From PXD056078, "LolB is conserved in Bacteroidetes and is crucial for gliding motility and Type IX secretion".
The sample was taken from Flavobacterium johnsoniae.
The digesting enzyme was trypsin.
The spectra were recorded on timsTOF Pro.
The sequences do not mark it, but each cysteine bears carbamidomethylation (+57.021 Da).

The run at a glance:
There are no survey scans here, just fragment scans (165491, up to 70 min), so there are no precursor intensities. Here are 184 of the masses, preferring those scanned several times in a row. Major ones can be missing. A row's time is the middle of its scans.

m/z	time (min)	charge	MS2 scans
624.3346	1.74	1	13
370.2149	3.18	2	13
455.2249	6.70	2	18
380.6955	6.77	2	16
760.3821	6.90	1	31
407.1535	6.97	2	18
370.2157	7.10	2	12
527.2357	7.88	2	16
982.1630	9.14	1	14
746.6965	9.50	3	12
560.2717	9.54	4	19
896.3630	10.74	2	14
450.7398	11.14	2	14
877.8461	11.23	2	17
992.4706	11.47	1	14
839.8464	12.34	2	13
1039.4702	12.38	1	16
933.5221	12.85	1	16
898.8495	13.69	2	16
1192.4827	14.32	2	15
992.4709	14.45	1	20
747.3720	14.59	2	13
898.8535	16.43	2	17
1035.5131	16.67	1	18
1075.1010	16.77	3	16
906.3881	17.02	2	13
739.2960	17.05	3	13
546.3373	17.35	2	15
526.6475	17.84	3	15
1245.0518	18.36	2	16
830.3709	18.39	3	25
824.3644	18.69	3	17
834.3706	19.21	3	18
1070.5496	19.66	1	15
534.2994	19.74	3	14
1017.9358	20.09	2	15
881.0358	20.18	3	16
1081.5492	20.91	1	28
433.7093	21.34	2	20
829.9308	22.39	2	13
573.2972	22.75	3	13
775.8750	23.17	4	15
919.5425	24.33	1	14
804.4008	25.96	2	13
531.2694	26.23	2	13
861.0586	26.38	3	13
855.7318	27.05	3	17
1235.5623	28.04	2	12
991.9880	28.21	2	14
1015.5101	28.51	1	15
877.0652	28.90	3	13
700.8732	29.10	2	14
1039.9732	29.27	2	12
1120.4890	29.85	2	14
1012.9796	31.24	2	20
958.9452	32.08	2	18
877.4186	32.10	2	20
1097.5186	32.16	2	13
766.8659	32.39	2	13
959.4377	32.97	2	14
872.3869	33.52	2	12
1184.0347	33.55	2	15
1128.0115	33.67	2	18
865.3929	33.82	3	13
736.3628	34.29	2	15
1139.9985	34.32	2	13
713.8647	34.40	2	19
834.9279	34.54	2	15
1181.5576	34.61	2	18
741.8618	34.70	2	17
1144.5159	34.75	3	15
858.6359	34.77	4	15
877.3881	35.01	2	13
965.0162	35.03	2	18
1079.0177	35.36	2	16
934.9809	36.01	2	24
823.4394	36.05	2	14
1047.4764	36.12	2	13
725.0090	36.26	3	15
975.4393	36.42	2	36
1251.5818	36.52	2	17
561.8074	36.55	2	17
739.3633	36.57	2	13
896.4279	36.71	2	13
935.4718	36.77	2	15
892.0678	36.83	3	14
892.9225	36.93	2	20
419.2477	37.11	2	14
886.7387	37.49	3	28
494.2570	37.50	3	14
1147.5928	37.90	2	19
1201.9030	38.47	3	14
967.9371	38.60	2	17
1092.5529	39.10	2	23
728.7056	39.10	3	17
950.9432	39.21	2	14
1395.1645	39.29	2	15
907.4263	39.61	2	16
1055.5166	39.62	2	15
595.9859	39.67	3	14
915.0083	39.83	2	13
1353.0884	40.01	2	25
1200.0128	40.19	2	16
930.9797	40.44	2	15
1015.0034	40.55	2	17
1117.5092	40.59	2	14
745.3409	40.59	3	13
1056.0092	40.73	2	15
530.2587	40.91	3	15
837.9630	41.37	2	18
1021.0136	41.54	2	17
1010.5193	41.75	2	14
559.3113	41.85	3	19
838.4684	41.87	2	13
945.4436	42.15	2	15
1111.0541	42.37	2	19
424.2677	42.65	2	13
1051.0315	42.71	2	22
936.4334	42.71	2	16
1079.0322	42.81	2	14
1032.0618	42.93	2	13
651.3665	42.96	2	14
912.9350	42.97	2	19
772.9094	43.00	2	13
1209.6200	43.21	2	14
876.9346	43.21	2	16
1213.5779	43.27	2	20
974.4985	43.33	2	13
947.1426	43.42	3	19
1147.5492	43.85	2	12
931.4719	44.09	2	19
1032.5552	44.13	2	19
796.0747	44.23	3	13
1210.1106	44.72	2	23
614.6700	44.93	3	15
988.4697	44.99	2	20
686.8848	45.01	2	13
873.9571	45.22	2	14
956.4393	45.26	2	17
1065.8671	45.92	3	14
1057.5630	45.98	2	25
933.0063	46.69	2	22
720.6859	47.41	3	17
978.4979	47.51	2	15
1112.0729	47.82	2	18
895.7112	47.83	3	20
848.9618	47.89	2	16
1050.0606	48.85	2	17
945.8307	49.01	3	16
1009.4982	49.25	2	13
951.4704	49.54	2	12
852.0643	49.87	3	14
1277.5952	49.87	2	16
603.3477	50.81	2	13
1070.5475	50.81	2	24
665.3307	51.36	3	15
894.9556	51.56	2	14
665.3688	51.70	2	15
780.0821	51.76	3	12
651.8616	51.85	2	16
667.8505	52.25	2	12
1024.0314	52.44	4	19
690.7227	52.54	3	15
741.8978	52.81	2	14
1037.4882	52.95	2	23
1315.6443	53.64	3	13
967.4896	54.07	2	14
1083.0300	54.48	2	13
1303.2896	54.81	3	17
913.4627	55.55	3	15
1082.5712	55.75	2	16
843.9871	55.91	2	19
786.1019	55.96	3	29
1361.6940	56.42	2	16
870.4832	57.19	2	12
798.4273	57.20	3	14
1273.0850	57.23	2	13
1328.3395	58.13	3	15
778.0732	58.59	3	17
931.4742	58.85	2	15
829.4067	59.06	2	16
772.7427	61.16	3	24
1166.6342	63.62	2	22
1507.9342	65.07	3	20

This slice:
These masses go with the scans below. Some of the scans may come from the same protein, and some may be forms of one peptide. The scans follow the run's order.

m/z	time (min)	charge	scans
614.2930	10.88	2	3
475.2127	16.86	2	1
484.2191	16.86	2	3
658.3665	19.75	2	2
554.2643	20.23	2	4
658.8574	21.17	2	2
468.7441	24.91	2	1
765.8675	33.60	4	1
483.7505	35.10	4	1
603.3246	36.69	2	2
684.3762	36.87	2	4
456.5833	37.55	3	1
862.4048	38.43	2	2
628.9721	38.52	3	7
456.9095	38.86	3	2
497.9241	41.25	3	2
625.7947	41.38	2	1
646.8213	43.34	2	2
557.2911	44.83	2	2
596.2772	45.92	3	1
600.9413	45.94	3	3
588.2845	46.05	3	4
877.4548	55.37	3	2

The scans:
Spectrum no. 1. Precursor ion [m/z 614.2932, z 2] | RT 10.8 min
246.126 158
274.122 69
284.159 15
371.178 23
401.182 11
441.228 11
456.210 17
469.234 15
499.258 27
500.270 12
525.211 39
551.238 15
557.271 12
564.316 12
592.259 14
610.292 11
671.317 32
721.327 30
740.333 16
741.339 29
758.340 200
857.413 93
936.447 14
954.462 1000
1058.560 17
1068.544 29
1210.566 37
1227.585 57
Sequence: CIPVSGDHQSK
How sure: 0.99
Alternative assignments: none
Matched peaks:
246.126 158 a(2)
274.122 69 b(2)
284.159 15 int PVS
371.178 23 b(3)
401.182 11 ?
441.228 11 ?
456.210 17 int PVSGD
469.234 15 ?
499.258 27 y(4)
500.270 12 ?
525.211 39 ?
551.238 15 ?
557.271 12 b(5)
564.316 12 ?
592.259 14 ?
610.292 11 ?
671.317 32 y(6)
721.327 30 ?
740.333 16 y(7)-H2O
741.339 29 ?
758.340 200 y(7)
857.413 93 y(8)
936.447 14 y(9)-H2O
954.462 1000 y(9)
1058.560 17 ?
1068.544 29 ?
1210.566 37 ?
1227.585 57 p

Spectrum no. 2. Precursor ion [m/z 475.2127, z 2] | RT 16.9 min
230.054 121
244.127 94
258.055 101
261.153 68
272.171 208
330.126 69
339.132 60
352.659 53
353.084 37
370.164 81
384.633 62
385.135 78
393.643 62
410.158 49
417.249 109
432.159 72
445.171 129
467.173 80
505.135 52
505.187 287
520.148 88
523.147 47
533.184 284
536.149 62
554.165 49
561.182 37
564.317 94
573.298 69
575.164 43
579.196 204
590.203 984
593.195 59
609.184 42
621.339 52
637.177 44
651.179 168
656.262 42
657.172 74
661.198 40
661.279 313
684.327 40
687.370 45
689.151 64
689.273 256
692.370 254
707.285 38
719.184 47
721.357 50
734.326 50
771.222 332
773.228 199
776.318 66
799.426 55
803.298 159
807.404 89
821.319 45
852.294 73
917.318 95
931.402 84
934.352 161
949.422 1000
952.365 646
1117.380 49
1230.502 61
Sequence: CD[Dehydrated]AGFGVNK
How sure: 0.90
Alternative assignments: none
Matched peaks:
230.054 121 ?
244.127 94 y(2)-NH3
258.055 101 b(2)
261.153 68 y(2)
272.171 208 ?
330.126 69 ?
339.132 60 ?
352.659 53 ?
353.084 37 ?
370.164 81 ?
384.633 62 ?
385.135 78 ?
393.643 62 ?
410.158 49 ?
417.249 109 y(4)
432.159 72 ?
445.171 129 ?
467.173 80 ?
505.135 52 ?
505.187 287 a(5)
520.148 88 ?
523.147 47 ?
533.184 284 b(5)
536.149 62 ?
554.165 49 ?
561.182 37 ?
564.317 94 y(5)
573.298 69 ?
575.164 43 ?
579.196 204 ?
590.203 984 b(6)
593.195 59 ?
609.184 42 ?
621.339 52 y(6)
637.177 44 ?
651.179 168 ?
656.262 42 ?
657.172 74 ?
661.198 40 ?
661.279 313 a(7)
684.327 40 ?
687.370 45 ?
689.151 64 ?
689.273 256 b(7)
692.370 254 y(7)
707.285 38 ?
719.184 47 ?
721.357 50 ?
734.326 50 ?
771.222 332 ?
773.228 199 ?
776.318 66 ?
799.426 55 ?
803.298 159 ?
807.404 89 ?
821.319 45 ?
852.294 73 ?
917.318 95 ?
931.402 84 ?
934.352 161 ?
949.422 1000 p
952.365 646 ?
1117.380 49 ?
1230.502 61 ?

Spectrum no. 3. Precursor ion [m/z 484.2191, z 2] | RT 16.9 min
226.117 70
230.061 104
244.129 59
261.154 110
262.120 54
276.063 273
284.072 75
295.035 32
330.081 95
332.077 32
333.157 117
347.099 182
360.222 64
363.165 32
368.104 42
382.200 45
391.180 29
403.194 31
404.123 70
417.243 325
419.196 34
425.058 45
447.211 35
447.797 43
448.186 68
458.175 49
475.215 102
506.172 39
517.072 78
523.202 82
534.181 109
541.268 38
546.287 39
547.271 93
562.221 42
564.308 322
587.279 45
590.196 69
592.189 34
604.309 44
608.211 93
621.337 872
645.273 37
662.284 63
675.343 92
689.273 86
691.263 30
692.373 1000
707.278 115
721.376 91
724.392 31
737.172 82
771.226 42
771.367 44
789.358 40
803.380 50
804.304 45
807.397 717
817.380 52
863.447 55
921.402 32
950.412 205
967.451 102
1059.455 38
Against scan 2, the neutral mass is about 18.01 Da heavier. Shared peaks include that scan's y(2), y(4), y(5), y(6) and y(7). Shifted by that mass: scan 2's b(2) to 276.063, b(6) to 608.211, b(7) to 707.278.
Sequence: CDAGFGVNK
How sure: 0.99
Alternative assignments: none
Matched peaks:
226.117 70 ?
230.061 104 ?
244.129 59 y(2)-NH3
261.154 110 y(2)
262.120 54 ?
276.063 273 b(2)
284.072 75 ?
295.035 32 ?
330.081 95 ?
332.077 32 ?
333.157 117 ?
347.099 182 b(3)
360.222 64 y(3)
363.165 32 ?
368.104 42 ?
382.200 45 ?
391.180 29 ?
403.194 31 ?
404.123 70 b(4)
417.243 325 y(4)
419.196 34 ?
425.058 45 ?
447.211 35 ?
447.797 43 ?
448.186 68 ?
458.175 49 ?
475.215 102 p-H2O++
506.172 39 ?
517.072 78 ?
523.202 82 ?
534.181 109 ?
541.268 38 ?
546.287 39 ?
547.271 93 ?
562.221 42 ?
564.308 322 y(5)
587.279 45 ?
590.196 69 b(6)-H2O
592.189 34 ?
604.309 44 y(6)-NH3
608.211 93 b(6)
621.337 872 y(6)
645.273 37 ?
662.284 63 ?
675.343 92 y(7)-NH3
689.273 86 b(7)-H2O
691.263 30 ?
692.373 1000 y(7)
707.278 115 b(7)
721.376 91 ?
724.392 31 ?
737.172 82 ?
771.226 42 ?
771.367 44 ?
789.358 40 ?
803.380 50 ?
804.304 45 b(8)-NH3
807.397 717 y(8)
817.380 52 ?
863.447 55 ?
921.402 32 ?
950.412 205 ?
967.451 102 ?
1059.455 38 ?

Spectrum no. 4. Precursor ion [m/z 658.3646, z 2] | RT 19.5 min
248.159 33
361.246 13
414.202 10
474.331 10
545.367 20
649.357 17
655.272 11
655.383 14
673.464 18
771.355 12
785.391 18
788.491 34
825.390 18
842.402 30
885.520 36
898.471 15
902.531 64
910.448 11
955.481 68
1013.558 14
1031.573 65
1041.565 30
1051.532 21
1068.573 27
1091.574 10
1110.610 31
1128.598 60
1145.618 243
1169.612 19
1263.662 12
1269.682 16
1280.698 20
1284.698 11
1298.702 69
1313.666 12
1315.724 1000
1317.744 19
Sequence: GLNENDKALITK
How sure: 0.99
Alternative assignments: none
Matched peaks:
248.159 33 y(2)
361.246 13 y(3)
414.202 10 b(4)
474.331 10 y(4)
545.367 20 y(5)
649.357 17 p-H2O++
655.272 11 ?
655.383 14 ?
673.464 18 y(6)
771.355 12 b(7)
785.391 18 ?
788.491 34 y(7)
825.390 18 ?
842.402 30 b(8)
885.520 36 ?
898.471 15 ?
902.531 64 y(8)
910.448 11 ?
955.481 68 b(9)
1013.558 14 y(9)-H2O
1031.573 65 y(9)
1041.565 30 ?
1051.532 21 b(10)-NH3
1068.573 27 b(10)
1091.574 10 ?
1110.610 31 ?
1128.598 60 y(10)-NH3
1145.618 243 y(10)
1169.612 19 b(11)
1263.662 12 ?
1269.682 16 ?
1280.698 20 ?
1284.698 11 ?
1298.702 69 ?
1313.666 12 ?
1315.724 1000 p
1317.744 19 ?

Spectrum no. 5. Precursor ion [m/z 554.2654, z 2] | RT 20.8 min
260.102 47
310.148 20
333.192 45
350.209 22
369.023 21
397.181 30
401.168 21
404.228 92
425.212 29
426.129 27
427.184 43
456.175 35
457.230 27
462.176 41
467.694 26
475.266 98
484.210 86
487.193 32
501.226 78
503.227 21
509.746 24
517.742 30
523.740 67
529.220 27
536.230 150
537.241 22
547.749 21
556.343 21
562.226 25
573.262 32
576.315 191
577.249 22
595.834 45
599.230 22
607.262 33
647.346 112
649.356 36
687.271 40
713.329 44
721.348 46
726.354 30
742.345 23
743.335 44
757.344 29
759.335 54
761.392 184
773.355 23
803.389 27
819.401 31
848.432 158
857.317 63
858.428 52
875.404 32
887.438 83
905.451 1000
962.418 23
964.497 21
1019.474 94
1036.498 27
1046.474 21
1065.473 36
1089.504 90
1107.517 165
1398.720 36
Sequence: AMGSNATAAWK
How sure: 0.99
Alternative assignments: none
Matched peaks:
260.102 47 b(3)
310.148 20 ?
333.192 45 y(2)
350.209 22 ?
369.023 21 ?
397.181 30 ?
401.168 21 ?
404.228 92 y(3)
425.212 29 ?
426.129 27 ?
427.184 43 ?
456.175 35 ?
457.230 27 ?
462.176 41 ?
467.694 26 ?
475.266 98 y(4)
484.210 86 ?
487.193 32 ?
501.226 78 ?
503.227 21 ?
509.746 24 y(10)-H2O++
517.742 30 ?
523.740 67 ?
529.220 27 ?
536.230 150 ?
537.241 22 ?
547.749 21 ?
556.343 21 ?
562.226 25 ?
573.262 32 ?
576.315 191 y(5)
577.249 22 ?
595.834 45 ?
599.230 22 ?
607.262 33 ?
647.346 112 y(6)
649.356 36 ?
687.271 40 b(8)-NH3
713.329 44 ?
721.348 46 ?
726.354 30 ?
742.345 23 ?
743.335 44 ?
757.344 29 b(9)-H2O
759.335 54 ?
761.392 184 y(7)
773.355 23 ?
803.389 27 ?
819.401 31 ?
848.432 158 y(8)
857.317 63 ?
858.428 52 ?
875.404 32 ?
887.438 83 y(9)-H2O
905.451 1000 y(9)
962.418 23 ?
964.497 21 ?
1019.474 94 y(10)-NH3
1036.498 27 y(10)
1046.474 21 ?
1065.473 36 ?
1089.504 90 ?
1107.517 165 p
1398.720 36 ?

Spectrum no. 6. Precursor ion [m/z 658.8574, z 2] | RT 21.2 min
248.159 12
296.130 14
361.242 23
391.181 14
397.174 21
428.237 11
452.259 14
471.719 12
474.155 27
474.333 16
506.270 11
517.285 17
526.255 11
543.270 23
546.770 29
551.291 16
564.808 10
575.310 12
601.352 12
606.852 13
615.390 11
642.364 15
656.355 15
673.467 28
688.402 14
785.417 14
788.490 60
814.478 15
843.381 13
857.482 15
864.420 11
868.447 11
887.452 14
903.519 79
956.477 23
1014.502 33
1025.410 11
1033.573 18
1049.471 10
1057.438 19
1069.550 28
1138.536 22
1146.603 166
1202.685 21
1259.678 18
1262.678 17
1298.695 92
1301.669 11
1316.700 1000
Compared with scan 4, the neutral mass is about 0.99 Da heavier. Recurring here: scan 4's y(2), y(3), y(4), y(6) and y(7). Moved by the same mass: that scan's b(8) to 843.381, b(9) to 956.477, b(10) to 1069.550, y(8) to 903.519, y(10) to 1146.603.
Sequence: GLNEN[Deamidated]DKALITK
How sure: 0.99
Alternative assignments: none
Matched peaks:
248.159 12 y(2)
296.130 14 ?
361.242 23 y(3)
391.181 14 ?
397.174 21 b(4)-NH3
428.237 11 ?
452.259 14 y(8)++
471.719 12 ?
474.155 27 ?
474.333 16 y(4)
506.270 11 ?
517.285 17 ?
526.255 11 ?
543.270 23 ?
546.770 29 ?
551.291 16 ?
564.808 10 y(10)-H2O++
575.310 12 ?
601.352 12 ?
606.852 13 ?
615.390 11 ?
642.364 15 ?
656.355 15 ?
673.467 28 y(6)
688.402 14 ?
785.417 14 ?
788.490 60 y(7)
814.478 15 ?
843.381 13 b(8)
857.482 15 ?
864.420 11 ?
868.447 11 ?
887.452 14 ?
903.519 79 y(8)
956.477 23 b(9)
1014.502 33 ?
1025.410 11 ?
1033.573 18 ?
1049.471 10 ?
1057.438 19 ?
1069.550 28 b(10)
1138.536 22 ?
1146.603 166 y(10)
1202.685 21 ?
1259.678 18 y(11)
1262.678 17 ?
1298.695 92 ?
1301.669 11 ?
1316.700 1000 p

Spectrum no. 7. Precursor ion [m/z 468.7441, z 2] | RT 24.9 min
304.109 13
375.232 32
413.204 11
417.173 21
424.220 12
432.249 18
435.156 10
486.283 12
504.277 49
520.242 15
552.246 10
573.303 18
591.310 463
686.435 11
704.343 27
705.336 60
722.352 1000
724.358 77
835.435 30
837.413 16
Sequence: TLMSESLR
How sure: 0.99
Alternative assignments: none
Matched peaks:
304.109 13 ?
375.232 32 y(3)
413.204 11 ?
417.173 21 ?
424.220 12 ?
432.249 18 ?
435.156 10 int MSES
486.283 12 ?
504.277 49 y(4)
520.242 15 ?
552.246 10 ?
573.303 18 y(5)-H2O
591.310 463 y(5)
686.435 11 ?
704.343 27 y(6)-H2O
705.336 60 ?
722.352 1000 y(6)
724.358 77 ?
835.435 30 y(7)
837.413 16 ?

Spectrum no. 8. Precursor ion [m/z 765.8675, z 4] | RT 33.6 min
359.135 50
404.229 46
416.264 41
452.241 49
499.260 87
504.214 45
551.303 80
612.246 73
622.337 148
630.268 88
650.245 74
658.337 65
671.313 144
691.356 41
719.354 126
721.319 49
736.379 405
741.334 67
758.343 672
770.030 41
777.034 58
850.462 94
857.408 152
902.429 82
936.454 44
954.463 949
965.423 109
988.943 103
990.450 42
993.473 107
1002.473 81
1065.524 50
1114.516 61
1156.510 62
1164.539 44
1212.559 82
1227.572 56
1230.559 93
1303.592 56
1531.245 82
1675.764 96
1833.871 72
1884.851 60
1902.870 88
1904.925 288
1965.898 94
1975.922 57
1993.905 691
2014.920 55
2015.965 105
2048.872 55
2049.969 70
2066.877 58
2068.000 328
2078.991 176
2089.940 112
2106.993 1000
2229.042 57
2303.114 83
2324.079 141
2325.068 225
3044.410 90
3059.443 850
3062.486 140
Against scan 1, the neutral mass is about 1832.87 Da heavier. The peaks in common include that scan's y(4), y(6), y(7), y(8) and y(9). Moved by the same mass: scan 1's b(2) to 2106.993 (b(18) here).
Sequence: KGAFFANPCYTQIHPTCIPVSGDHQSK
How sure: 0.99
Alternative assignments: none
Matched peaks:
359.135 50 ?
404.229 46 b(4)
416.264 41 ?
452.241 49 ?
499.260 87 y(4)
504.214 45 ?
551.303 80 b(5)
612.246 73 ?
622.337 148 b(6)
630.268 88 ?
650.245 74 ?
658.337 65 ?
671.313 144 y(6)
691.356 41 ?
719.354 126 b(7)-NH3
721.319 49 ?
736.379 405 b(7)
741.334 67 b(13)-NH3++
758.343 672 y(7)
770.030 41 ?
777.034 58 ?
850.462 94 ?
857.408 152 y(8)
902.429 82 y(16)++
936.454 44 y(9)-H2O
954.463 949 y(9)
965.423 109 ?
988.943 103 b(17)-NH3++
990.450 42 ?
993.473 107 b(9)
1002.473 81 ?
1065.524 50 ?
1114.516 61 y(19)++
1156.510 62 b(10)
1164.539 44 ?
1212.559 82 ?
1227.572 56 y(11)
1230.559 93 ?
1303.592 56 ?
1531.245 82 ?
1675.764 96 ?
1833.871 72 b(16)
1884.851 60 ?
1902.870 88 ?
1904.925 288 y(17)
1965.898 94 a(17)
1975.922 57 b(17)-H2O
1993.905 691 b(17)
2014.920 55 ?
2015.965 105 ?
2048.872 55 ?
2049.969 70 y(18)-H2O
2066.877 58 ?
2068.000 328 y(18)
2078.991 176 a(18)
2089.940 112 b(18)-NH3
2106.993 1000 b(18)
2229.042 57 ?
2303.114 83 b(20)
2324.079 141 ?
2325.068 225 y(20)
3044.410 90 ?
3059.443 850 ?
3062.486 140 ?

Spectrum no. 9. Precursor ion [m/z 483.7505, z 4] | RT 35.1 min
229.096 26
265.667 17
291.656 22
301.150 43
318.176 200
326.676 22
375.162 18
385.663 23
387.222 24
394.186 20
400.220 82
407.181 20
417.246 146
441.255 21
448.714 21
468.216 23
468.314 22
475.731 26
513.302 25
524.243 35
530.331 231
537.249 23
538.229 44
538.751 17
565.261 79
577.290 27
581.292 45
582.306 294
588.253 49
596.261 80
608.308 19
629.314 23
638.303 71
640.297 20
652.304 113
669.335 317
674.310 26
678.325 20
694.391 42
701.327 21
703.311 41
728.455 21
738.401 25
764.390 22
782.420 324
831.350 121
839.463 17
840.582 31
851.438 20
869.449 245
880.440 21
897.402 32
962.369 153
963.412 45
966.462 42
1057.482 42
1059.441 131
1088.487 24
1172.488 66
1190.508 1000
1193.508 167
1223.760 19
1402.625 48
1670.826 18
Sequence: MYNRHEMLDIVIVNGK
How sure: 0.90
Alternative assignments: none
Matched peaks:
229.096 26 ?
265.667 17 y(5)++
291.656 22 ?
301.150 43 y(3)-NH3
318.176 200 y(3)
326.676 22 ?
375.162 18 ?
385.663 23 ?
387.222 24 ?
394.186 20 ?
400.220 82 y(4)-NH3
407.181 20 b(6)-H2O++
417.246 146 y(4)
441.255 21 ?
448.714 21 ?
468.216 23 b(11)+++
468.314 22 ?
475.731 26 ?
513.302 25 y(5)-NH3
524.243 35 ?
530.331 231 y(5)
537.249 23 int NRHE
538.229 44 ?
538.751 17 ?
565.261 79 b(4)
577.290 27 ?
581.292 45 ?
582.306 294 ?
588.253 49 ?
596.261 80 ?
608.308 19 ?
629.314 23 ?
638.303 71 ?
640.297 20 ?
652.304 113 b(10)++
669.335 317 ?
674.310 26 ?
678.325 20 ?
694.391 42 ?
701.327 21 ?
703.311 41 ?
728.455 21 ?
738.401 25 ?
764.390 22 ?
782.420 324 ?
831.350 121 b(6)
839.463 17 ?
840.582 31 ?
851.438 20 ?
869.449 245 ?
880.440 21 ?
897.402 32 ?
962.369 153 ?
963.412 45 ?
966.462 42 ?
1057.482 42 b(8)-H2O
1059.441 131 ?
1088.487 24 ?
1172.488 66 b(9)-H2O
1190.508 1000 b(9)
1193.508 167 ?
1223.760 19 ?
1402.625 48 ?
1670.826 18 ?

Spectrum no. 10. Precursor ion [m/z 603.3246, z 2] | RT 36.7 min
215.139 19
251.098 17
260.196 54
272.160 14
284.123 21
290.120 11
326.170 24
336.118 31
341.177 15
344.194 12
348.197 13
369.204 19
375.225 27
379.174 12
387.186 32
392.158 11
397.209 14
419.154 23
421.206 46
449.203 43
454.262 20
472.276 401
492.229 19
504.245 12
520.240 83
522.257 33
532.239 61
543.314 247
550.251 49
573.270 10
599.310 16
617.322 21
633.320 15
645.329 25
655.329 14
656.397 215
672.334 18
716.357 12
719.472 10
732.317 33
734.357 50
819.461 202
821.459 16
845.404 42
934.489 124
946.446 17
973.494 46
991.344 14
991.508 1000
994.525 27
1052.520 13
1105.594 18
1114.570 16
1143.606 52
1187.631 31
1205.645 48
Sequence: TIGDYLAPDIK
How sure: 0.99
Alternative assignments: none
Matched peaks:
215.139 19 b(2)
251.098 17 ?
260.196 54 y(2)
272.160 14 b(3)
284.123 21 int APD
290.120 11 ?
326.170 24 int PDI
336.118 31 int GDY
341.177 15 ?
344.194 12 ?
348.197 13 ?
369.204 19 ?
375.225 27 y(3)
379.174 12 ?
387.186 32 b(4)
392.158 11 ?
397.209 14 int LAPD
419.154 23 ?
421.206 46 ?
449.203 43 int IGDY
454.262 20 y(4)-H2O
472.276 401 y(4)
492.229 19 ?
504.245 12 ?
520.240 83 ?
522.257 33 a(5)
532.239 61 b(5)-H2O
543.314 247 y(5)
550.251 49 b(5)
573.270 10 ?
599.310 16 ?
617.322 21 ?
633.320 15 ?
645.329 25 b(6)-H2O
655.329 14 ?
656.397 215 y(6)
672.334 18 ?
716.357 12 b(7)-H2O
719.472 10 ?
732.317 33 ?
734.357 50 ?
819.461 202 y(7)
821.459 16 ?
845.404 42 ?
934.489 124 y(8)
946.446 17 b(9)
973.494 46 y(9)-H2O
991.344 14 ?
991.508 1000 y(9)
994.525 27 ?
1052.520 13 ?
1105.594 18 ?
1114.570 16 ?
1143.606 52 ?
1187.631 31 ?
1205.645 48 p

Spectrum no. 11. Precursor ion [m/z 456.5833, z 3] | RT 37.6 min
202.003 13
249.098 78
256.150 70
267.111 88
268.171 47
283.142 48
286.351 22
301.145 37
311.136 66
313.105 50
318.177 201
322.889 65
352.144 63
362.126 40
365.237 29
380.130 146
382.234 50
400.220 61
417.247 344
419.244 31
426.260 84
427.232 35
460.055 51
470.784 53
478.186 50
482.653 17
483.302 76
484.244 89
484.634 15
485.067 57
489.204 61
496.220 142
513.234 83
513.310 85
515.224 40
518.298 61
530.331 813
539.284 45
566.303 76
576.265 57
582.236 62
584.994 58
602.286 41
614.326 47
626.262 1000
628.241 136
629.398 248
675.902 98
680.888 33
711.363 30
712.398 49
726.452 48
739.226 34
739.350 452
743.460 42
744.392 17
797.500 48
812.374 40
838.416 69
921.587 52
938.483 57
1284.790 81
Relative to scan 9, the neutral mass is about 564.24 Da lighter. Recurring here: scan 9's y(3), y(4) and y(5). Shifted by that mass: that scan's b(6) to 267.111 (b(2) here), b(9) to 626.262 (b(5) here).
Sequence: HEMLDIVIVNGK
How sure: 0.99
Alternative assignments: none
Matched peaks:
202.003 13 ?
249.098 78 b(2)-H2O
256.150 70 ?
267.111 88 b(2)
268.171 47 ?
283.142 48 ?
286.351 22 ?
301.145 37 ?
311.136 66 ?
313.105 50 ?
318.177 201 y(3)
322.889 65 ?
352.144 63 ?
362.126 40 ?
365.237 29 ?
380.130 146 ?
382.234 50 ?
400.220 61 y(4)-NH3
417.247 344 y(4)
419.244 31 ?
426.260 84 ?
427.232 35 ?
460.055 51 ?
470.784 53 ?
478.186 50 ?
482.653 17 ?
483.302 76 ?
484.244 89 ?
484.634 15 ?
485.067 57 ?
489.204 61 int EMLD
496.220 142 ?
513.234 83 ?
513.310 85 y(5)-NH3
515.224 40 ?
518.298 61 ?
530.331 813 y(5)
539.284 45 ?
566.303 76 ?
576.265 57 ?
582.236 62 ?
584.994 58 ?
602.286 41 ?
614.326 47 ?
626.262 1000 b(5)
628.241 136 ?
629.398 248 y(6)
675.902 98 ?
680.888 33 ?
711.363 30 ?
712.398 49 ?
726.452 48 ?
739.226 34 ?
739.350 452 b(6)
743.460 42 ?
744.392 17 ?
797.500 48 ?
812.374 40 ?
838.416 69 b(7)
921.587 52 ?
938.483 57 ?
1284.790 81 ?

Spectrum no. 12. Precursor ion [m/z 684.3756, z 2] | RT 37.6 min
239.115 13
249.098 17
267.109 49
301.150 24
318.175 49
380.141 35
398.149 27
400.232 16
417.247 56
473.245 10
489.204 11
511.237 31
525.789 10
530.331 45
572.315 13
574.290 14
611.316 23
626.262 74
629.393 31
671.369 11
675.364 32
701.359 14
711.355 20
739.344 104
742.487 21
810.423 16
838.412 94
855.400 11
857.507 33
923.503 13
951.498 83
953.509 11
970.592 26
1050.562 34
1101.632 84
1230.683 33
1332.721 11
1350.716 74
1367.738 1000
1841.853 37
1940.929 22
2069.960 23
Same neutral mass as scan 11, in a different charge state and at about the same time. The peaks in common include that scan's b(2), b(5), b(6), b(7), y(3), y(4), y(5) and y(6).
Sequence: HEMLDIVIVNGK
How sure: 0.99
Alternative assignments: none
Matched peaks:
239.115 13 a(2)
249.098 17 b(2)-H2O
267.109 49 b(2)
301.150 24 y(3)-NH3
318.175 49 y(3)
380.141 35 b(3)-H2O
398.149 27 b(3)
400.232 16 ?
417.247 56 y(4)
473.245 10 int MLDI
489.204 11 int EMLD
511.237 31 b(4)
525.789 10 b(9)++
530.331 45 y(5)
572.315 13 ?
574.290 14 b(10)-NH3++
611.316 23 b(11)++
626.262 74 b(5)
629.393 31 y(6)
671.369 11 ?
675.364 32 p-H2O++
701.359 14 ?
711.355 20 ?
739.344 104 b(6)
742.487 21 y(7)
810.423 16 a(7)
838.412 94 b(7)
855.400 11 ?
857.507 33 y(8)
923.503 13 a(8)
951.498 83 b(8)
953.509 11 ?
970.592 26 y(9)
1050.562 34 b(9)
1101.632 84 y(10)
1230.683 33 y(11)
1332.721 11 ?
1350.716 74 ?
1367.738 1000 p
1841.853 37 ?
1940.929 22 ?
2069.960 23 ?

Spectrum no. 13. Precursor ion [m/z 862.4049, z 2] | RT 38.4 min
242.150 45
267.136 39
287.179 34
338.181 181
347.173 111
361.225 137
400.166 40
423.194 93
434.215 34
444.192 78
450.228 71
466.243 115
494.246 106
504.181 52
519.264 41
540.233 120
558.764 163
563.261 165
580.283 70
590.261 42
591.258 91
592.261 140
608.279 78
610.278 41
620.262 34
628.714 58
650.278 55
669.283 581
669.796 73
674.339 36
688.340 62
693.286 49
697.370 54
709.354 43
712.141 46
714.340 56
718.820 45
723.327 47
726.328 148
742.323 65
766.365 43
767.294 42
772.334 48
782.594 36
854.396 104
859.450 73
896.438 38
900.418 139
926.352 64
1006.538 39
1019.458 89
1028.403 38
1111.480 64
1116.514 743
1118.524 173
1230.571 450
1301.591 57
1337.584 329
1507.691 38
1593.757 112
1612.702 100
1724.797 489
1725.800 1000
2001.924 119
Sequence: GAFFANPCYTQIHPT
How sure: 0.75
Alternative assignments: none
Matched peaks:
242.150 45 ?
267.136 39 ?
287.179 34 ?
338.181 181 ?
347.173 111 ?
361.225 137 ?
400.166 40 ?
423.194 93 ?
434.215 34 ?
444.192 78 ?
450.228 71 ?
466.243 115 a(5)
494.246 106 b(5)
504.181 52 ?
519.264 41 ?
540.233 120 ?
558.764 163 y(9)++
563.261 165 ?
580.283 70 ?
590.261 42 b(6)-H2O
591.258 91 b(6)-NH3
592.261 140 ?
608.279 78 b(6)
610.278 41 ?
620.262 34 ?
628.714 58 ?
650.278 55 ?
669.283 581 ?
669.796 73 ?
674.339 36 ?
688.340 62 ?
693.286 49 ?
697.370 54 ?
709.354 43 ?
712.141 46 ?
714.340 56 ?
718.820 45 ?
723.327 47 ?
726.328 148 ?
742.323 65 ?
766.365 43 ?
767.294 42 ?
772.334 48 ?
782.594 36 ?
854.396 104 ?
859.450 73 ?
896.438 38 ?
900.418 139 ?
926.352 64 ?
1006.538 39 ?
1019.458 89 y(8)
1028.403 38 ?
1111.480 64 b(10)-H2O
1116.514 743 y(9)
1118.524 173 ?
1230.571 450 y(10)
1301.591 57 y(11)
1337.584 329 ?
1507.691 38 b(13)
1593.757 112 ?
1612.702 100 ?
1724.797 489 ?
1725.800 1000 ?
2001.924 119 ?

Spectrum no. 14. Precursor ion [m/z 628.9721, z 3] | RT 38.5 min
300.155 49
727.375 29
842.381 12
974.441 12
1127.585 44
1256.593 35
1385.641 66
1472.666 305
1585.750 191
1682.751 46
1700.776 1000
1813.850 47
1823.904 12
Sequence: AIDLSEEERDYFLER
How sure: 0.99
Alternative assignments: none
Matched peaks:
300.155 49 b(3)
727.375 29 y(5)
842.381 12 y(13)-NH3++
974.441 12 ?
1127.585 44 ?
1256.593 35 y(9)
1385.641 66 y(10)
1472.666 305 y(11)
1585.750 191 y(12)
1682.751 46 y(13)-H2O
1700.776 1000 y(13)
1813.850 47 y(14)
1823.904 12 ?

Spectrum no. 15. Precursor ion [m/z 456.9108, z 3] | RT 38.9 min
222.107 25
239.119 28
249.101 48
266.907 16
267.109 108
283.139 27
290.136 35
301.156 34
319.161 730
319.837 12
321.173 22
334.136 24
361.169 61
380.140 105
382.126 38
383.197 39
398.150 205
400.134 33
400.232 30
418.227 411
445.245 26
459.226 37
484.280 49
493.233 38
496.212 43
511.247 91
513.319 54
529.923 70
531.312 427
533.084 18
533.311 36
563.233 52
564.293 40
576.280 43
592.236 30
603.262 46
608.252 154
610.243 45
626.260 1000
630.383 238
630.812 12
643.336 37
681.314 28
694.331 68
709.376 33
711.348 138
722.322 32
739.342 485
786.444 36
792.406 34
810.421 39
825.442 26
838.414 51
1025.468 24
Sequence: HEMLDIVIVDGK
How sure: 0.99
Alternative assignments: none
Matched peaks:
222.107 25 ?
239.119 28 ?
249.101 48 b(2)-H2O
266.907 16 ?
267.109 108 b(2)
283.139 27 ?
290.136 35 ?
301.156 34 ?
319.161 730 y(3)
319.837 12 ?
321.173 22 ?
334.136 24 ?
361.169 61 b(6)-H2O++
380.140 105 b(3)-H2O
382.126 38 ?
383.197 39 ?
398.150 205 b(3)
400.134 33 ?
400.232 30 ?
418.227 411 y(4)
445.245 26 ?
459.226 37 ?
484.280 49 ?
493.233 38 ?
496.212 43 ?
511.247 91 ?
513.319 54 ?
529.923 70 ?
531.312 427 y(5)
533.084 18 ?
533.311 36 ?
563.233 52 ?
564.293 40 ?
576.280 43 ?
592.236 30 ?
603.262 46 ?
608.252 154 b(5)-H2O
610.243 45 ?
626.260 1000 b(5)
630.383 238 y(6)
630.812 12 ?
643.336 37 ?
681.314 28 ?
694.331 68 ?
709.376 33 ?
711.348 138 a(6)
722.322 32 ?
739.342 485 b(6)
786.444 36 ?
792.406 34 ?
810.421 39 a(7)
825.442 26 ?
838.414 51 b(7)
1025.468 24 ?

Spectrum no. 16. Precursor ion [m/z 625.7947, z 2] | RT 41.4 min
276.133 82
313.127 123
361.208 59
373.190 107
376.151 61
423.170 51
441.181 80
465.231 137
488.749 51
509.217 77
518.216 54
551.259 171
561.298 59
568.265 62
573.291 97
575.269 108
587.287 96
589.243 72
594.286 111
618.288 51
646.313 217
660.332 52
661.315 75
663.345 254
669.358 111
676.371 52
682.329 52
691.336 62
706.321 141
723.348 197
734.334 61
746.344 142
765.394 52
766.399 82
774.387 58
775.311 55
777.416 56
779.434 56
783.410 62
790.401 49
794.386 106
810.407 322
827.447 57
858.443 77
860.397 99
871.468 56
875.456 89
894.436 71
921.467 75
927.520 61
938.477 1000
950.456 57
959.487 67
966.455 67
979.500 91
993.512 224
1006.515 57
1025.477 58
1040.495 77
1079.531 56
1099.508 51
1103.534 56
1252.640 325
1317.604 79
Sequence: SKYGNLFQMY
How sure: 0.35
Alternative assignments: none
Matched peaks:
276.133 82 ?
313.127 123 y(2)
361.208 59 ?
373.190 107 ?
376.151 61 ?
423.170 51 y(3)-H2O
441.181 80 y(3)
465.231 137 ?
488.749 51 ?
509.217 77 ?
518.216 54 ?
551.259 171 ?
561.298 59 ?
568.265 62 ?
573.291 97 ?
575.269 108 ?
587.287 96 ?
589.243 72 ?
594.286 111 ?
618.288 51 ?
646.313 217 b(6)-NH3
660.332 52 ?
661.315 75 ?
663.345 254 b(6)
669.358 111 ?
676.371 52 ?
682.329 52 ?
691.336 62 ?
706.321 141 ?
723.348 197 ?
734.334 61 ?
746.344 142 ?
765.394 52 ?
766.399 82 ?
774.387 58 ?
775.311 55 ?
777.416 56 ?
779.434 56 ?
783.410 62 ?
790.401 49 ?
794.386 106 ?
810.407 322 b(7)
827.447 57 ?
858.443 77 ?
860.397 99 ?
871.468 56 ?
875.456 89 ?
894.436 71 ?
921.467 75 ?
927.520 61 ?
938.477 1000 b(8)
950.456 57 ?
959.487 67 ?
966.455 67 ?
979.500 91 ?
993.512 224 ?
1006.515 57 ?
1025.477 58 ?
1040.495 77 ?
1079.531 56 ?
1099.508 51 ?
1103.534 56 ?
1252.640 325 ?
1317.604 79 ?

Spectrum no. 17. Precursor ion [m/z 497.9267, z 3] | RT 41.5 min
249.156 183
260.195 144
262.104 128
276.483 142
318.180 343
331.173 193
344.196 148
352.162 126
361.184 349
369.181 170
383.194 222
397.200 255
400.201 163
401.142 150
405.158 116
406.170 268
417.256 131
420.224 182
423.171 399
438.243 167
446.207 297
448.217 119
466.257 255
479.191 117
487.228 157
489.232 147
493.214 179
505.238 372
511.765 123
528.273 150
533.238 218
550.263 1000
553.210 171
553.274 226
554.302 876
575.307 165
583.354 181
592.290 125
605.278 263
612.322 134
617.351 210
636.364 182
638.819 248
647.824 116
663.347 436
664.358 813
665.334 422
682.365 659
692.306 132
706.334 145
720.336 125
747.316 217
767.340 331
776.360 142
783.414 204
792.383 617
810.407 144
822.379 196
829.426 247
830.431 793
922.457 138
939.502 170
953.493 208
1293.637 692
Sequence: SKYGNLFQMYLK
How sure: 0.99
Alternative assignments: none
Matched peaks:
249.156 183 ?
260.195 144 y(2)
262.104 128 ?
276.483 142 ?
318.180 343 ?
331.173 193 ?
344.196 148 ?
352.162 126 ?
361.184 349 b(3)-H2O
369.181 170 ?
383.194 222 ?
397.200 255 b(7)-NH3++
400.201 163 ?
401.142 150 ?
405.158 116 ?
406.170 268 ?
417.256 131 ?
420.224 182 ?
423.171 399 int QMY
438.243 167 ?
446.207 297 ?
448.217 119 int YGNL
466.257 255 ?
479.191 117 ?
487.228 157 ?
489.232 147 ?
493.214 179 ?
505.238 372 ?
511.765 123 ?
528.273 150 ?
533.238 218 b(5)-NH3
550.263 1000 b(5)
553.210 171 ?
553.274 226 ?
554.302 876 y(4)
575.307 165 ?
583.354 181 ?
592.290 125 ?
605.278 263 ?
612.322 134 ?
617.351 210 ?
636.364 182 ?
638.819 248 y(10)++
647.824 116 ?
663.347 436 b(6)
664.358 813 ?
665.334 422 y(5)-NH3
682.365 659 y(5)
692.306 132 ?
706.334 145 ?
720.336 125 ?
747.316 217 ?
767.340 331 ?
776.360 142 ?
783.414 204 ?
792.383 617 ?
810.407 144 b(7)
822.379 196 ?
829.426 247 y(6)
830.431 793 ?
922.457 138 ?
939.502 170 ?
953.493 208 ?
1293.637 692 ?

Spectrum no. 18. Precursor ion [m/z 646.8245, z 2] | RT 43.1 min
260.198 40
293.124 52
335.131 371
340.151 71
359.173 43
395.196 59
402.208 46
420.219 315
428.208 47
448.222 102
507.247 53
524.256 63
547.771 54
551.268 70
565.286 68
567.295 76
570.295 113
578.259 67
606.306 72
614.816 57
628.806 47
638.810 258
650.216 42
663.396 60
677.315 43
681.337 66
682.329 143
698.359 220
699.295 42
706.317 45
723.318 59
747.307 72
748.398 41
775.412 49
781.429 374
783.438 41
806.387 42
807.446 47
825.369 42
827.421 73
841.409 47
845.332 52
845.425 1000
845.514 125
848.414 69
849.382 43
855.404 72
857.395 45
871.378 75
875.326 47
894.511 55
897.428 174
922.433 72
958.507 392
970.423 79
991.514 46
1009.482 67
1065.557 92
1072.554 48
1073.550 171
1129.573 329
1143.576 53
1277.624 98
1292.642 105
Sequence: YGNLFQM[Oxidation]YLK
How sure: 0.99
Alternative assignments: none
Matched peaks:
260.198 40 y(2)
293.124 52 ?
335.131 371 b(3)
340.151 71 ?
359.173 43 ?
395.196 59 ?
402.208 46 ?
420.219 315 ?
428.208 47 ?
448.222 102 b(4)
507.247 53 ?
524.256 63 ?
547.771 54 ?
551.268 70 ?
565.286 68 y(9)++
567.295 76 ?
570.295 113 y(4)
578.259 67 b(5)-NH3
606.306 72 ?
614.816 57 ?
628.806 47 ?
638.810 258 ?
650.216 42 ?
663.396 60 ?
677.315 43 ?
681.337 66 y(5)-NH3
682.329 143 ?
698.359 220 y(5)
699.295 42 ?
706.317 45 b(6)-NH3
723.318 59 ?
747.307 72 ?
748.398 41 ?
775.412 49 ?
781.429 374 y(6)-CH4SO
783.438 41 ?
806.387 42 b(7)-CH4SO
807.446 47 ?
825.369 42 ?
827.421 73 ?
841.409 47 ?
845.332 52 ?
845.425 1000 y(6)
845.514 125 ?
848.414 69 ?
849.382 43 ?
855.404 72 ?
857.395 45 ?
871.378 75 ?
875.326 47 ?
894.511 55 y(7)-CH4SO
897.428 174 ?
922.433 72 ?
958.507 392 y(7)
970.423 79 ?
991.514 46 ?
1009.482 67 ?
1065.557 92 ?
1072.554 48 y(8)
1073.550 171 ?
1129.573 329 y(9)
1143.576 53 ?
1277.624 98 ?
1292.642 105 p

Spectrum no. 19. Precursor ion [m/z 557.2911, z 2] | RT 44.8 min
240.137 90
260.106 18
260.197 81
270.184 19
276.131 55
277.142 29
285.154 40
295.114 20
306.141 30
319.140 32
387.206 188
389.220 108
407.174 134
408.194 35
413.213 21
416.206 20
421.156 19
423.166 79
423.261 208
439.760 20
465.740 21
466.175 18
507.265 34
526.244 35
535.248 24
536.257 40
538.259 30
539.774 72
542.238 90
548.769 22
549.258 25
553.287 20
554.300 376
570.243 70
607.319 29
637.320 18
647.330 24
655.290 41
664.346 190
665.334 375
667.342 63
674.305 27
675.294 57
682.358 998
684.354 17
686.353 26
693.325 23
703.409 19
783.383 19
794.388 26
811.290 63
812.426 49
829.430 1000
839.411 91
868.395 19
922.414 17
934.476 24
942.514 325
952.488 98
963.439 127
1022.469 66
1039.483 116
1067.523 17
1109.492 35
Against scan 17, the neutral mass is about 378.19 Da lighter. Recurring here: scan 17's y(2), y(4), y(5) and y(6). Shifted by that mass: scan 17's b(6) to 285.154 (b(3) here).
Sequence: GNLFQMYLK
How sure: 0.99
Alternative assignments: none
Matched peaks:
240.137 90 ?
260.106 18 int QM
260.197 81 y(2)
270.184 19 ?
276.131 55 ?
277.142 29 ?
285.154 40 b(3)
295.114 20 ?
306.141 30 ?
319.140 32 ?
387.206 188 ?
389.220 108 int LFQ
407.174 134 int FQM
408.194 35 int MYL
413.213 21 ?
416.206 20 ?
421.156 19 ?
423.166 79 ?
423.261 208 y(3)
439.760 20 ?
465.740 21 ?
466.175 18 ?
507.265 34 ?
526.244 35 ?
535.248 24 ?
536.257 40 int QMYL
538.259 30 ?
539.774 72 ?
542.238 90 ?
548.769 22 ?
549.258 25 ?
553.287 20 ?
554.300 376 y(4)
570.243 70 ?
607.319 29 ?
637.320 18 ?
647.330 24 ?
655.290 41 ?
664.346 190 ?
665.334 375 y(5)-NH3
667.342 63 ?
674.305 27 b(6)-NH3
675.294 57 ?
682.358 998 y(5)
684.354 17 ?
686.353 26 ?
693.325 23 ?
703.409 19 ?
783.383 19 ?
794.388 26 ?
811.290 63 ?
812.426 49 ?
829.430 1000 y(6)
839.411 91 ?
868.395 19 ?
922.414 17 ?
934.476 24 ?
942.514 325 y(7)
952.488 98 ?
963.439 127 ?
1022.469 66 ?
1039.483 116 ?
1067.523 17 ?
1109.492 35 ?

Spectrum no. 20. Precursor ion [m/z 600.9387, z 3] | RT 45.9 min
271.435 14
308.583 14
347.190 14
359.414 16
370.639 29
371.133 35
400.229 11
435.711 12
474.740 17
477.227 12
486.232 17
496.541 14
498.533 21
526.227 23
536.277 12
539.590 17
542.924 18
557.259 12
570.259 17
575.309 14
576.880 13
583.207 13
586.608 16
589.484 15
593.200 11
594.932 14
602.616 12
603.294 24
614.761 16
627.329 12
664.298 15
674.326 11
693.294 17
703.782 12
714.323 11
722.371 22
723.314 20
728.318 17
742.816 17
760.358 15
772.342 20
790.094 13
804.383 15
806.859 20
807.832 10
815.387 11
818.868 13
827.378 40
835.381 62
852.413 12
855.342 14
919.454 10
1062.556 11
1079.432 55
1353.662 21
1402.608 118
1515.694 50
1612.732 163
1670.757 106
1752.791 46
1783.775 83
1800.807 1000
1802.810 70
Sequence: MGPISTDLPEFVEAEK plus a calcium ion in place of two protons (+37.947 Da), site not determined
How sure: 0.90
Alternative assignments: none
Matched peaks:
271.435 14 ?
308.583 14 ?
347.190 14 y(3)
359.414 16 ?
370.639 29 ?
371.133 35 ?
400.229 11 ?
435.711 12 ?
474.740 17 y(8)++
477.227 12 ?
486.232 17 b(5)
496.541 14 ?
498.533 21 ?
526.227 23 ?
536.277 12 ?
539.590 17 ?
542.924 18 ?
557.259 12 y(15)+++
570.259 17 ?
575.309 14 y(5)
576.880 13 ?
583.207 13 ?
586.608 16 ?
589.484 15 ?
593.200 11 ?
594.932 14 p-H2O+++
602.616 12 ?
603.294 24 ?
614.761 16 ?
627.329 12 ?
664.298 15 ?
674.326 11 ?
693.294 17 y(12)-NH3++
703.782 12 ?
714.323 11 ?
722.371 22 y(6)
723.314 20 ?
728.318 17 ?
742.816 17 ?
760.358 15 ?
772.342 20 ?
790.094 13 ?
804.383 15 ?
806.859 20 y(14)++
807.832 10 ?
815.387 11 ?
818.868 13 ?
827.378 40 ?
835.381 62 y(15)++
852.413 12 ?
855.342 14 ?
919.454 10 ?
1062.556 11 ?
1079.432 55 b(10)
1353.662 21 ?
1402.608 118 y(12)
1515.694 50 y(13)
1612.732 163 y(14)
1670.757 106 ?
1752.791 46 ?
1783.775 83 ?
1800.807 1000 ?
1802.810 70 ?

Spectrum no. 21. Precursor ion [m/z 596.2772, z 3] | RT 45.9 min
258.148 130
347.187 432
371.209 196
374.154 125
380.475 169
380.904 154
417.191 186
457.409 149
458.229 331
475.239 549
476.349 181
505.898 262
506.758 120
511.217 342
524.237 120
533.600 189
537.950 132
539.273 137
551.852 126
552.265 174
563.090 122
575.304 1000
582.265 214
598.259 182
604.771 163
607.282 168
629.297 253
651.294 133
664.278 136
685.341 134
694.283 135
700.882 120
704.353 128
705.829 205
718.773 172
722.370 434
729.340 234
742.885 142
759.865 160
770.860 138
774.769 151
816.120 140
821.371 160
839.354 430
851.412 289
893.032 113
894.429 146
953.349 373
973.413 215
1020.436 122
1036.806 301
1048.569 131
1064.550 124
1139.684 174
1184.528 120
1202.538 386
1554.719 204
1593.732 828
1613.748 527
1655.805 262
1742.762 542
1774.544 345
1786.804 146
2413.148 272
Sequence: MGPISTDLPEFVEAEK + an aluminium ion in place of three protons (+23.958 Da) (site open)
How sure: 0.40
Alternative assignments: none
Matched peaks:
258.148 130 y(2)-H2O
347.187 432 y(3)
371.209 196 ?
374.154 125 ?
380.475 169 ?
380.904 154 ?
417.191 186 ?
457.409 149 ?
458.229 331 y(4)-H2O
475.239 549 ?
476.349 181 ?
505.898 262 ?
506.758 120 ?
511.217 342 ?
524.237 120 ?
533.600 189 ?
537.950 132 ?
539.273 137 ?
551.852 126 ?
552.265 174 ?
563.090 122 ?
575.304 1000 y(5)
582.265 214 ?
598.259 182 ?
604.771 163 ?
607.282 168 ?
629.297 253 ?
651.294 133 y(11)++
664.278 136 ?
685.341 134 ?
694.283 135 ?
700.882 120 ?
704.353 128 y(6)-H2O
705.829 205 ?
718.773 172 ?
722.370 434 y(6)
729.340 234 ?
742.885 142 ?
759.865 160 ?
770.860 138 ?
774.769 151 ?
816.120 140 ?
821.371 160 ?
839.354 430 b(8)
851.412 289 y(7)
893.032 113 ?
894.429 146 ?
953.349 373 ?
973.413 215 ?
1020.436 122 ?
1036.806 301 ?
1048.569 131 ?
1064.550 124 ?
1139.684 174 ?
1184.528 120 ?
1202.538 386 ?
1554.719 204 ?
1593.732 828 ?
1613.748 527 ?
1655.805 262 ?
1742.762 542 ?
1774.544 345 ?
1786.804 146 p
2413.148 272 ?

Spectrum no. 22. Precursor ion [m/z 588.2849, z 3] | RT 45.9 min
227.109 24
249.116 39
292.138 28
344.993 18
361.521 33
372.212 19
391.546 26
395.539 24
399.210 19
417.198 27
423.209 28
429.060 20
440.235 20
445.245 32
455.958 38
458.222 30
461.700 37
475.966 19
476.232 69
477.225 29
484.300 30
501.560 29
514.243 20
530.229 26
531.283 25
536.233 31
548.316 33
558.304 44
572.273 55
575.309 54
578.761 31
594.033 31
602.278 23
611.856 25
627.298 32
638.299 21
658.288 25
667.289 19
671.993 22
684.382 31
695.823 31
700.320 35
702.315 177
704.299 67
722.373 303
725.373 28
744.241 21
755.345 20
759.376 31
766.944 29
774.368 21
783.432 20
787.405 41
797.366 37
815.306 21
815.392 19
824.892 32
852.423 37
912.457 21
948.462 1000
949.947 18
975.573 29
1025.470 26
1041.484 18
Compared with scan 20, the neutral mass is about 37.96 Da lighter. Shared peaks include that scan's y(5) and y(6). Shifted by that mass: scan 20's b(10) to 1041.484.
Sequence: MGPISTDLPEFVEAEK
How sure: 0.90
Alternative assignments: none
Matched peaks:
227.109 24 ?
249.116 39 ?
292.138 28 ?
344.993 18 ?
361.521 33 ?
372.212 19 ?
391.546 26 ?
395.539 24 ?
399.210 19 b(4)
417.198 27 y(7)-H2O++
423.209 28 ?
429.060 20 ?
440.235 20 ?
445.245 32 ?
455.958 38 ?
458.222 30 y(4)-H2O
461.700 37 ?
475.966 19 ?
476.232 69 y(4)
477.225 29 ?
484.300 30 ?
501.560 29 ?
514.243 20 ?
530.229 26 ?
531.283 25 y(9)++
536.233 31 ?
548.316 33 ?
558.304 44 ?
572.273 55 ?
575.309 54 y(5)
578.761 31 ?
594.033 31 ?
602.278 23 ?
611.856 25 ?
627.298 32 ?
638.299 21 ?
658.288 25 ?
667.289 19 ?
671.993 22 ?
684.382 31 ?
695.823 31 ?
700.320 35 ?
702.315 177 b(7)
704.299 67 ?
722.373 303 y(6)
725.373 28 ?
744.241 21 ?
755.345 20 ?
759.376 31 ?
766.944 29 ?
774.368 21 ?
783.432 20 ?
787.405 41 a(8)
797.366 37 ?
815.306 21 ?
815.392 19 b(8)
824.892 32 ?
852.423 37 ?
912.457 21 b(9)
948.462 1000 y(8)
949.947 18 ?
975.573 29 ?
1025.470 26 ?
1041.484 18 b(10)

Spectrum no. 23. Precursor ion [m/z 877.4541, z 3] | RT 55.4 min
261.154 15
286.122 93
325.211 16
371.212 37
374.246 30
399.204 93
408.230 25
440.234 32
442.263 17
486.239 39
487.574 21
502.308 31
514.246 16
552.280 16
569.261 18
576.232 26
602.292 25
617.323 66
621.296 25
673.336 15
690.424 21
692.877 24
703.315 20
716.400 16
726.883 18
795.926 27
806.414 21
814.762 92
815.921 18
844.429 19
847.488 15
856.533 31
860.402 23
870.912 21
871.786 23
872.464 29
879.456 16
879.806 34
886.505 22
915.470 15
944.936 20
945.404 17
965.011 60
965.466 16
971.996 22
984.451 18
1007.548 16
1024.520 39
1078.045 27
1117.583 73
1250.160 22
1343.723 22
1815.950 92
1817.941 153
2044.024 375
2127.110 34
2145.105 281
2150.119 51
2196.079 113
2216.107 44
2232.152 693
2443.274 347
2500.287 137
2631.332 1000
Against scan 22, the neutral mass is about 867.51 Da heavier. Shared peaks include that scan's b(4). Moved by the same mass: scan 22's y(4) to 1343.723 (y(12) here), y(8) to 1815.950 (y(16) here).
Sequence: MGPISTDLPEFVEAEKAVVDQINK
How sure: 0.99
Alternative assignments: none
Matched peaks:
261.154 15 y(2)
286.122 93 b(3)
325.211 16 ?
371.212 37 a(4)
374.246 30 y(3)
399.204 93 b(4)
408.230 25 y(7)++
440.234 32 ?
442.263 17 ?
486.239 39 b(5)
487.574 21 ?
502.308 31 y(4)
514.246 16 ?
552.280 16 ?
569.261 18 ?
576.232 26 ?
602.292 25 ?
617.323 66 y(5)
621.296 25 ?
673.336 15 ?
690.424 21 ?
692.877 24 ?
703.315 20 ?
716.400 16 y(6)
726.883 18 ?
795.926 27 ?
806.414 21 ?
814.762 92 y(22)+++
815.921 18 ?
844.429 19 ?
847.488 15 ?
856.533 31 ?
860.402 23 ?
870.912 21 ?
871.786 23 p-NH3+++
872.464 29 ?
879.456 16 ?
879.806 34 ?
886.505 22 y(8)
915.470 15 ?
944.936 20 ?
945.404 17 ?
965.011 60 y(17)++
965.466 16 ?
971.996 22 ?
984.451 18 ?
1007.548 16 ?
1024.520 39 ?
1078.045 27 ?
1117.583 73 ?
1250.160 22 y(23)++
1343.723 22 y(12)
1815.950 92 y(16)
1817.941 153 ?
2044.024 375 y(18)
2127.110 34 y(19)-H2O
2145.105 281 y(19)
2150.119 51 ?
2196.079 113 ?
2216.107 44 ?
2232.152 693 y(20)
2443.274 347 ?
2500.287 137 ?
2631.332 1000 ?

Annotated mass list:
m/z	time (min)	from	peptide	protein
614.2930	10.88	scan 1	CIPVSGDHQSK	succinate dehydrogenase (A0A1M5S6G5)
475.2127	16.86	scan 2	CD[Dehydrated]AGFGVNK	succinate dehydrogenase (A0A1M5S6G5)
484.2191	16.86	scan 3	CDAGFGVNK	succinate dehydrogenase (A0A1M5S6G5)
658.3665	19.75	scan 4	GLNENDKALITK	succinate dehydrogenase (A0A1M5S6G5)
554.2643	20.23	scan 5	AMGSNATAAWK	succinate dehydrogenase (A0A1M5S6G5)
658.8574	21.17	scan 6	GLNEN[Deamidated]DKALITK	succinate dehydrogenase (A0A1M5S6G5)
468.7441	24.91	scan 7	TLMSESLR	succinate dehydrogenase (A0A1M5S6G5)
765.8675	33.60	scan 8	KGAFFANPCYTQIHPTCIPVSGDHQSK	succinate dehydrogenase (A0A1M5S6G5)
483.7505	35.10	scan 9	MYNRHEMLDIVIVNGK	succinate dehydrogenase (A0A1M5S6G5)
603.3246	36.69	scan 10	TIGDYLAPDIK	succinate dehydrogenase (A0A1M5S6G5)
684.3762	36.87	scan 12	HEMLDIVIVNGK	succinate dehydrogenase (A0A1M5S6G5)
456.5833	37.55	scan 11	HEMLDIVIVNGK	succinate dehydrogenase (A0A1M5S6G5)
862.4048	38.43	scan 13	GAFFANPCYTQIHPT (uncertain)	succinate dehydrogenase (A0A1M5S6G5), if the peptide is right
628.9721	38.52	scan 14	AIDLSEEERDYFLER	succinate dehydrogenase (A0A1M5S6G5)
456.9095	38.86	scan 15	HEMLDIVIVDGK	succinate dehydrogenase (A0A1M5S6G5) (or a close relative)
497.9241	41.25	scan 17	SKYGNLFQMYLK	succinate dehydrogenase (A0A1M5S6G5)
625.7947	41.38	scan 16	SKYGNLFQMY (only a guess)	succinate dehydrogenase (A0A1M5S6G5), if the peptide is right
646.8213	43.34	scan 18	YGNLFQM[Oxidation]YLK	succinate dehydrogenase (A0A1M5S6G5)
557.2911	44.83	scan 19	GNLFQMYLK	succinate dehydrogenase (A0A1M5S6G5)
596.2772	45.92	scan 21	MGPISTDLPEFVEAEK with an aluminium ion in place of three protons (+23.958 Da); the site is not settled (only a guess)	succinate dehydrogenase (A0A1M5S6G5), if the peptide is right
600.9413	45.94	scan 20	MGPISTDLPEFVEAEK, carrying a calcium ion in place of two protons (+37.947 Da) at an undetermined site	succinate dehydrogenase (A0A1M5S6G5)
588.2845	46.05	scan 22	MGPISTDLPEFVEAEK	succinate dehydrogenase (A0A1M5S6G5)
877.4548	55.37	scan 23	MGPISTDLPEFVEAEKAVVDQINK	succinate dehydrogenase (A0A1M5S6G5)

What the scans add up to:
- Scans 1, 2, 3, 4, 5, 6, 7, 8, 9, 10, 11, 12, 14, 15, 17, 18, 19, 20, 22 and 23: 16 peptides of succinate dehydrogenase (SAMN05444388_109143, A0A1M5S6G5). These scans cover residues 185-200, 239-249, 253-279, 281-288, 312-326, 348-356, 381-392, 400-411 and 483-517 of its 666 residues. 1 of the peptides could also come from a close relative. Scans 13, 16 and 21 may belong here too.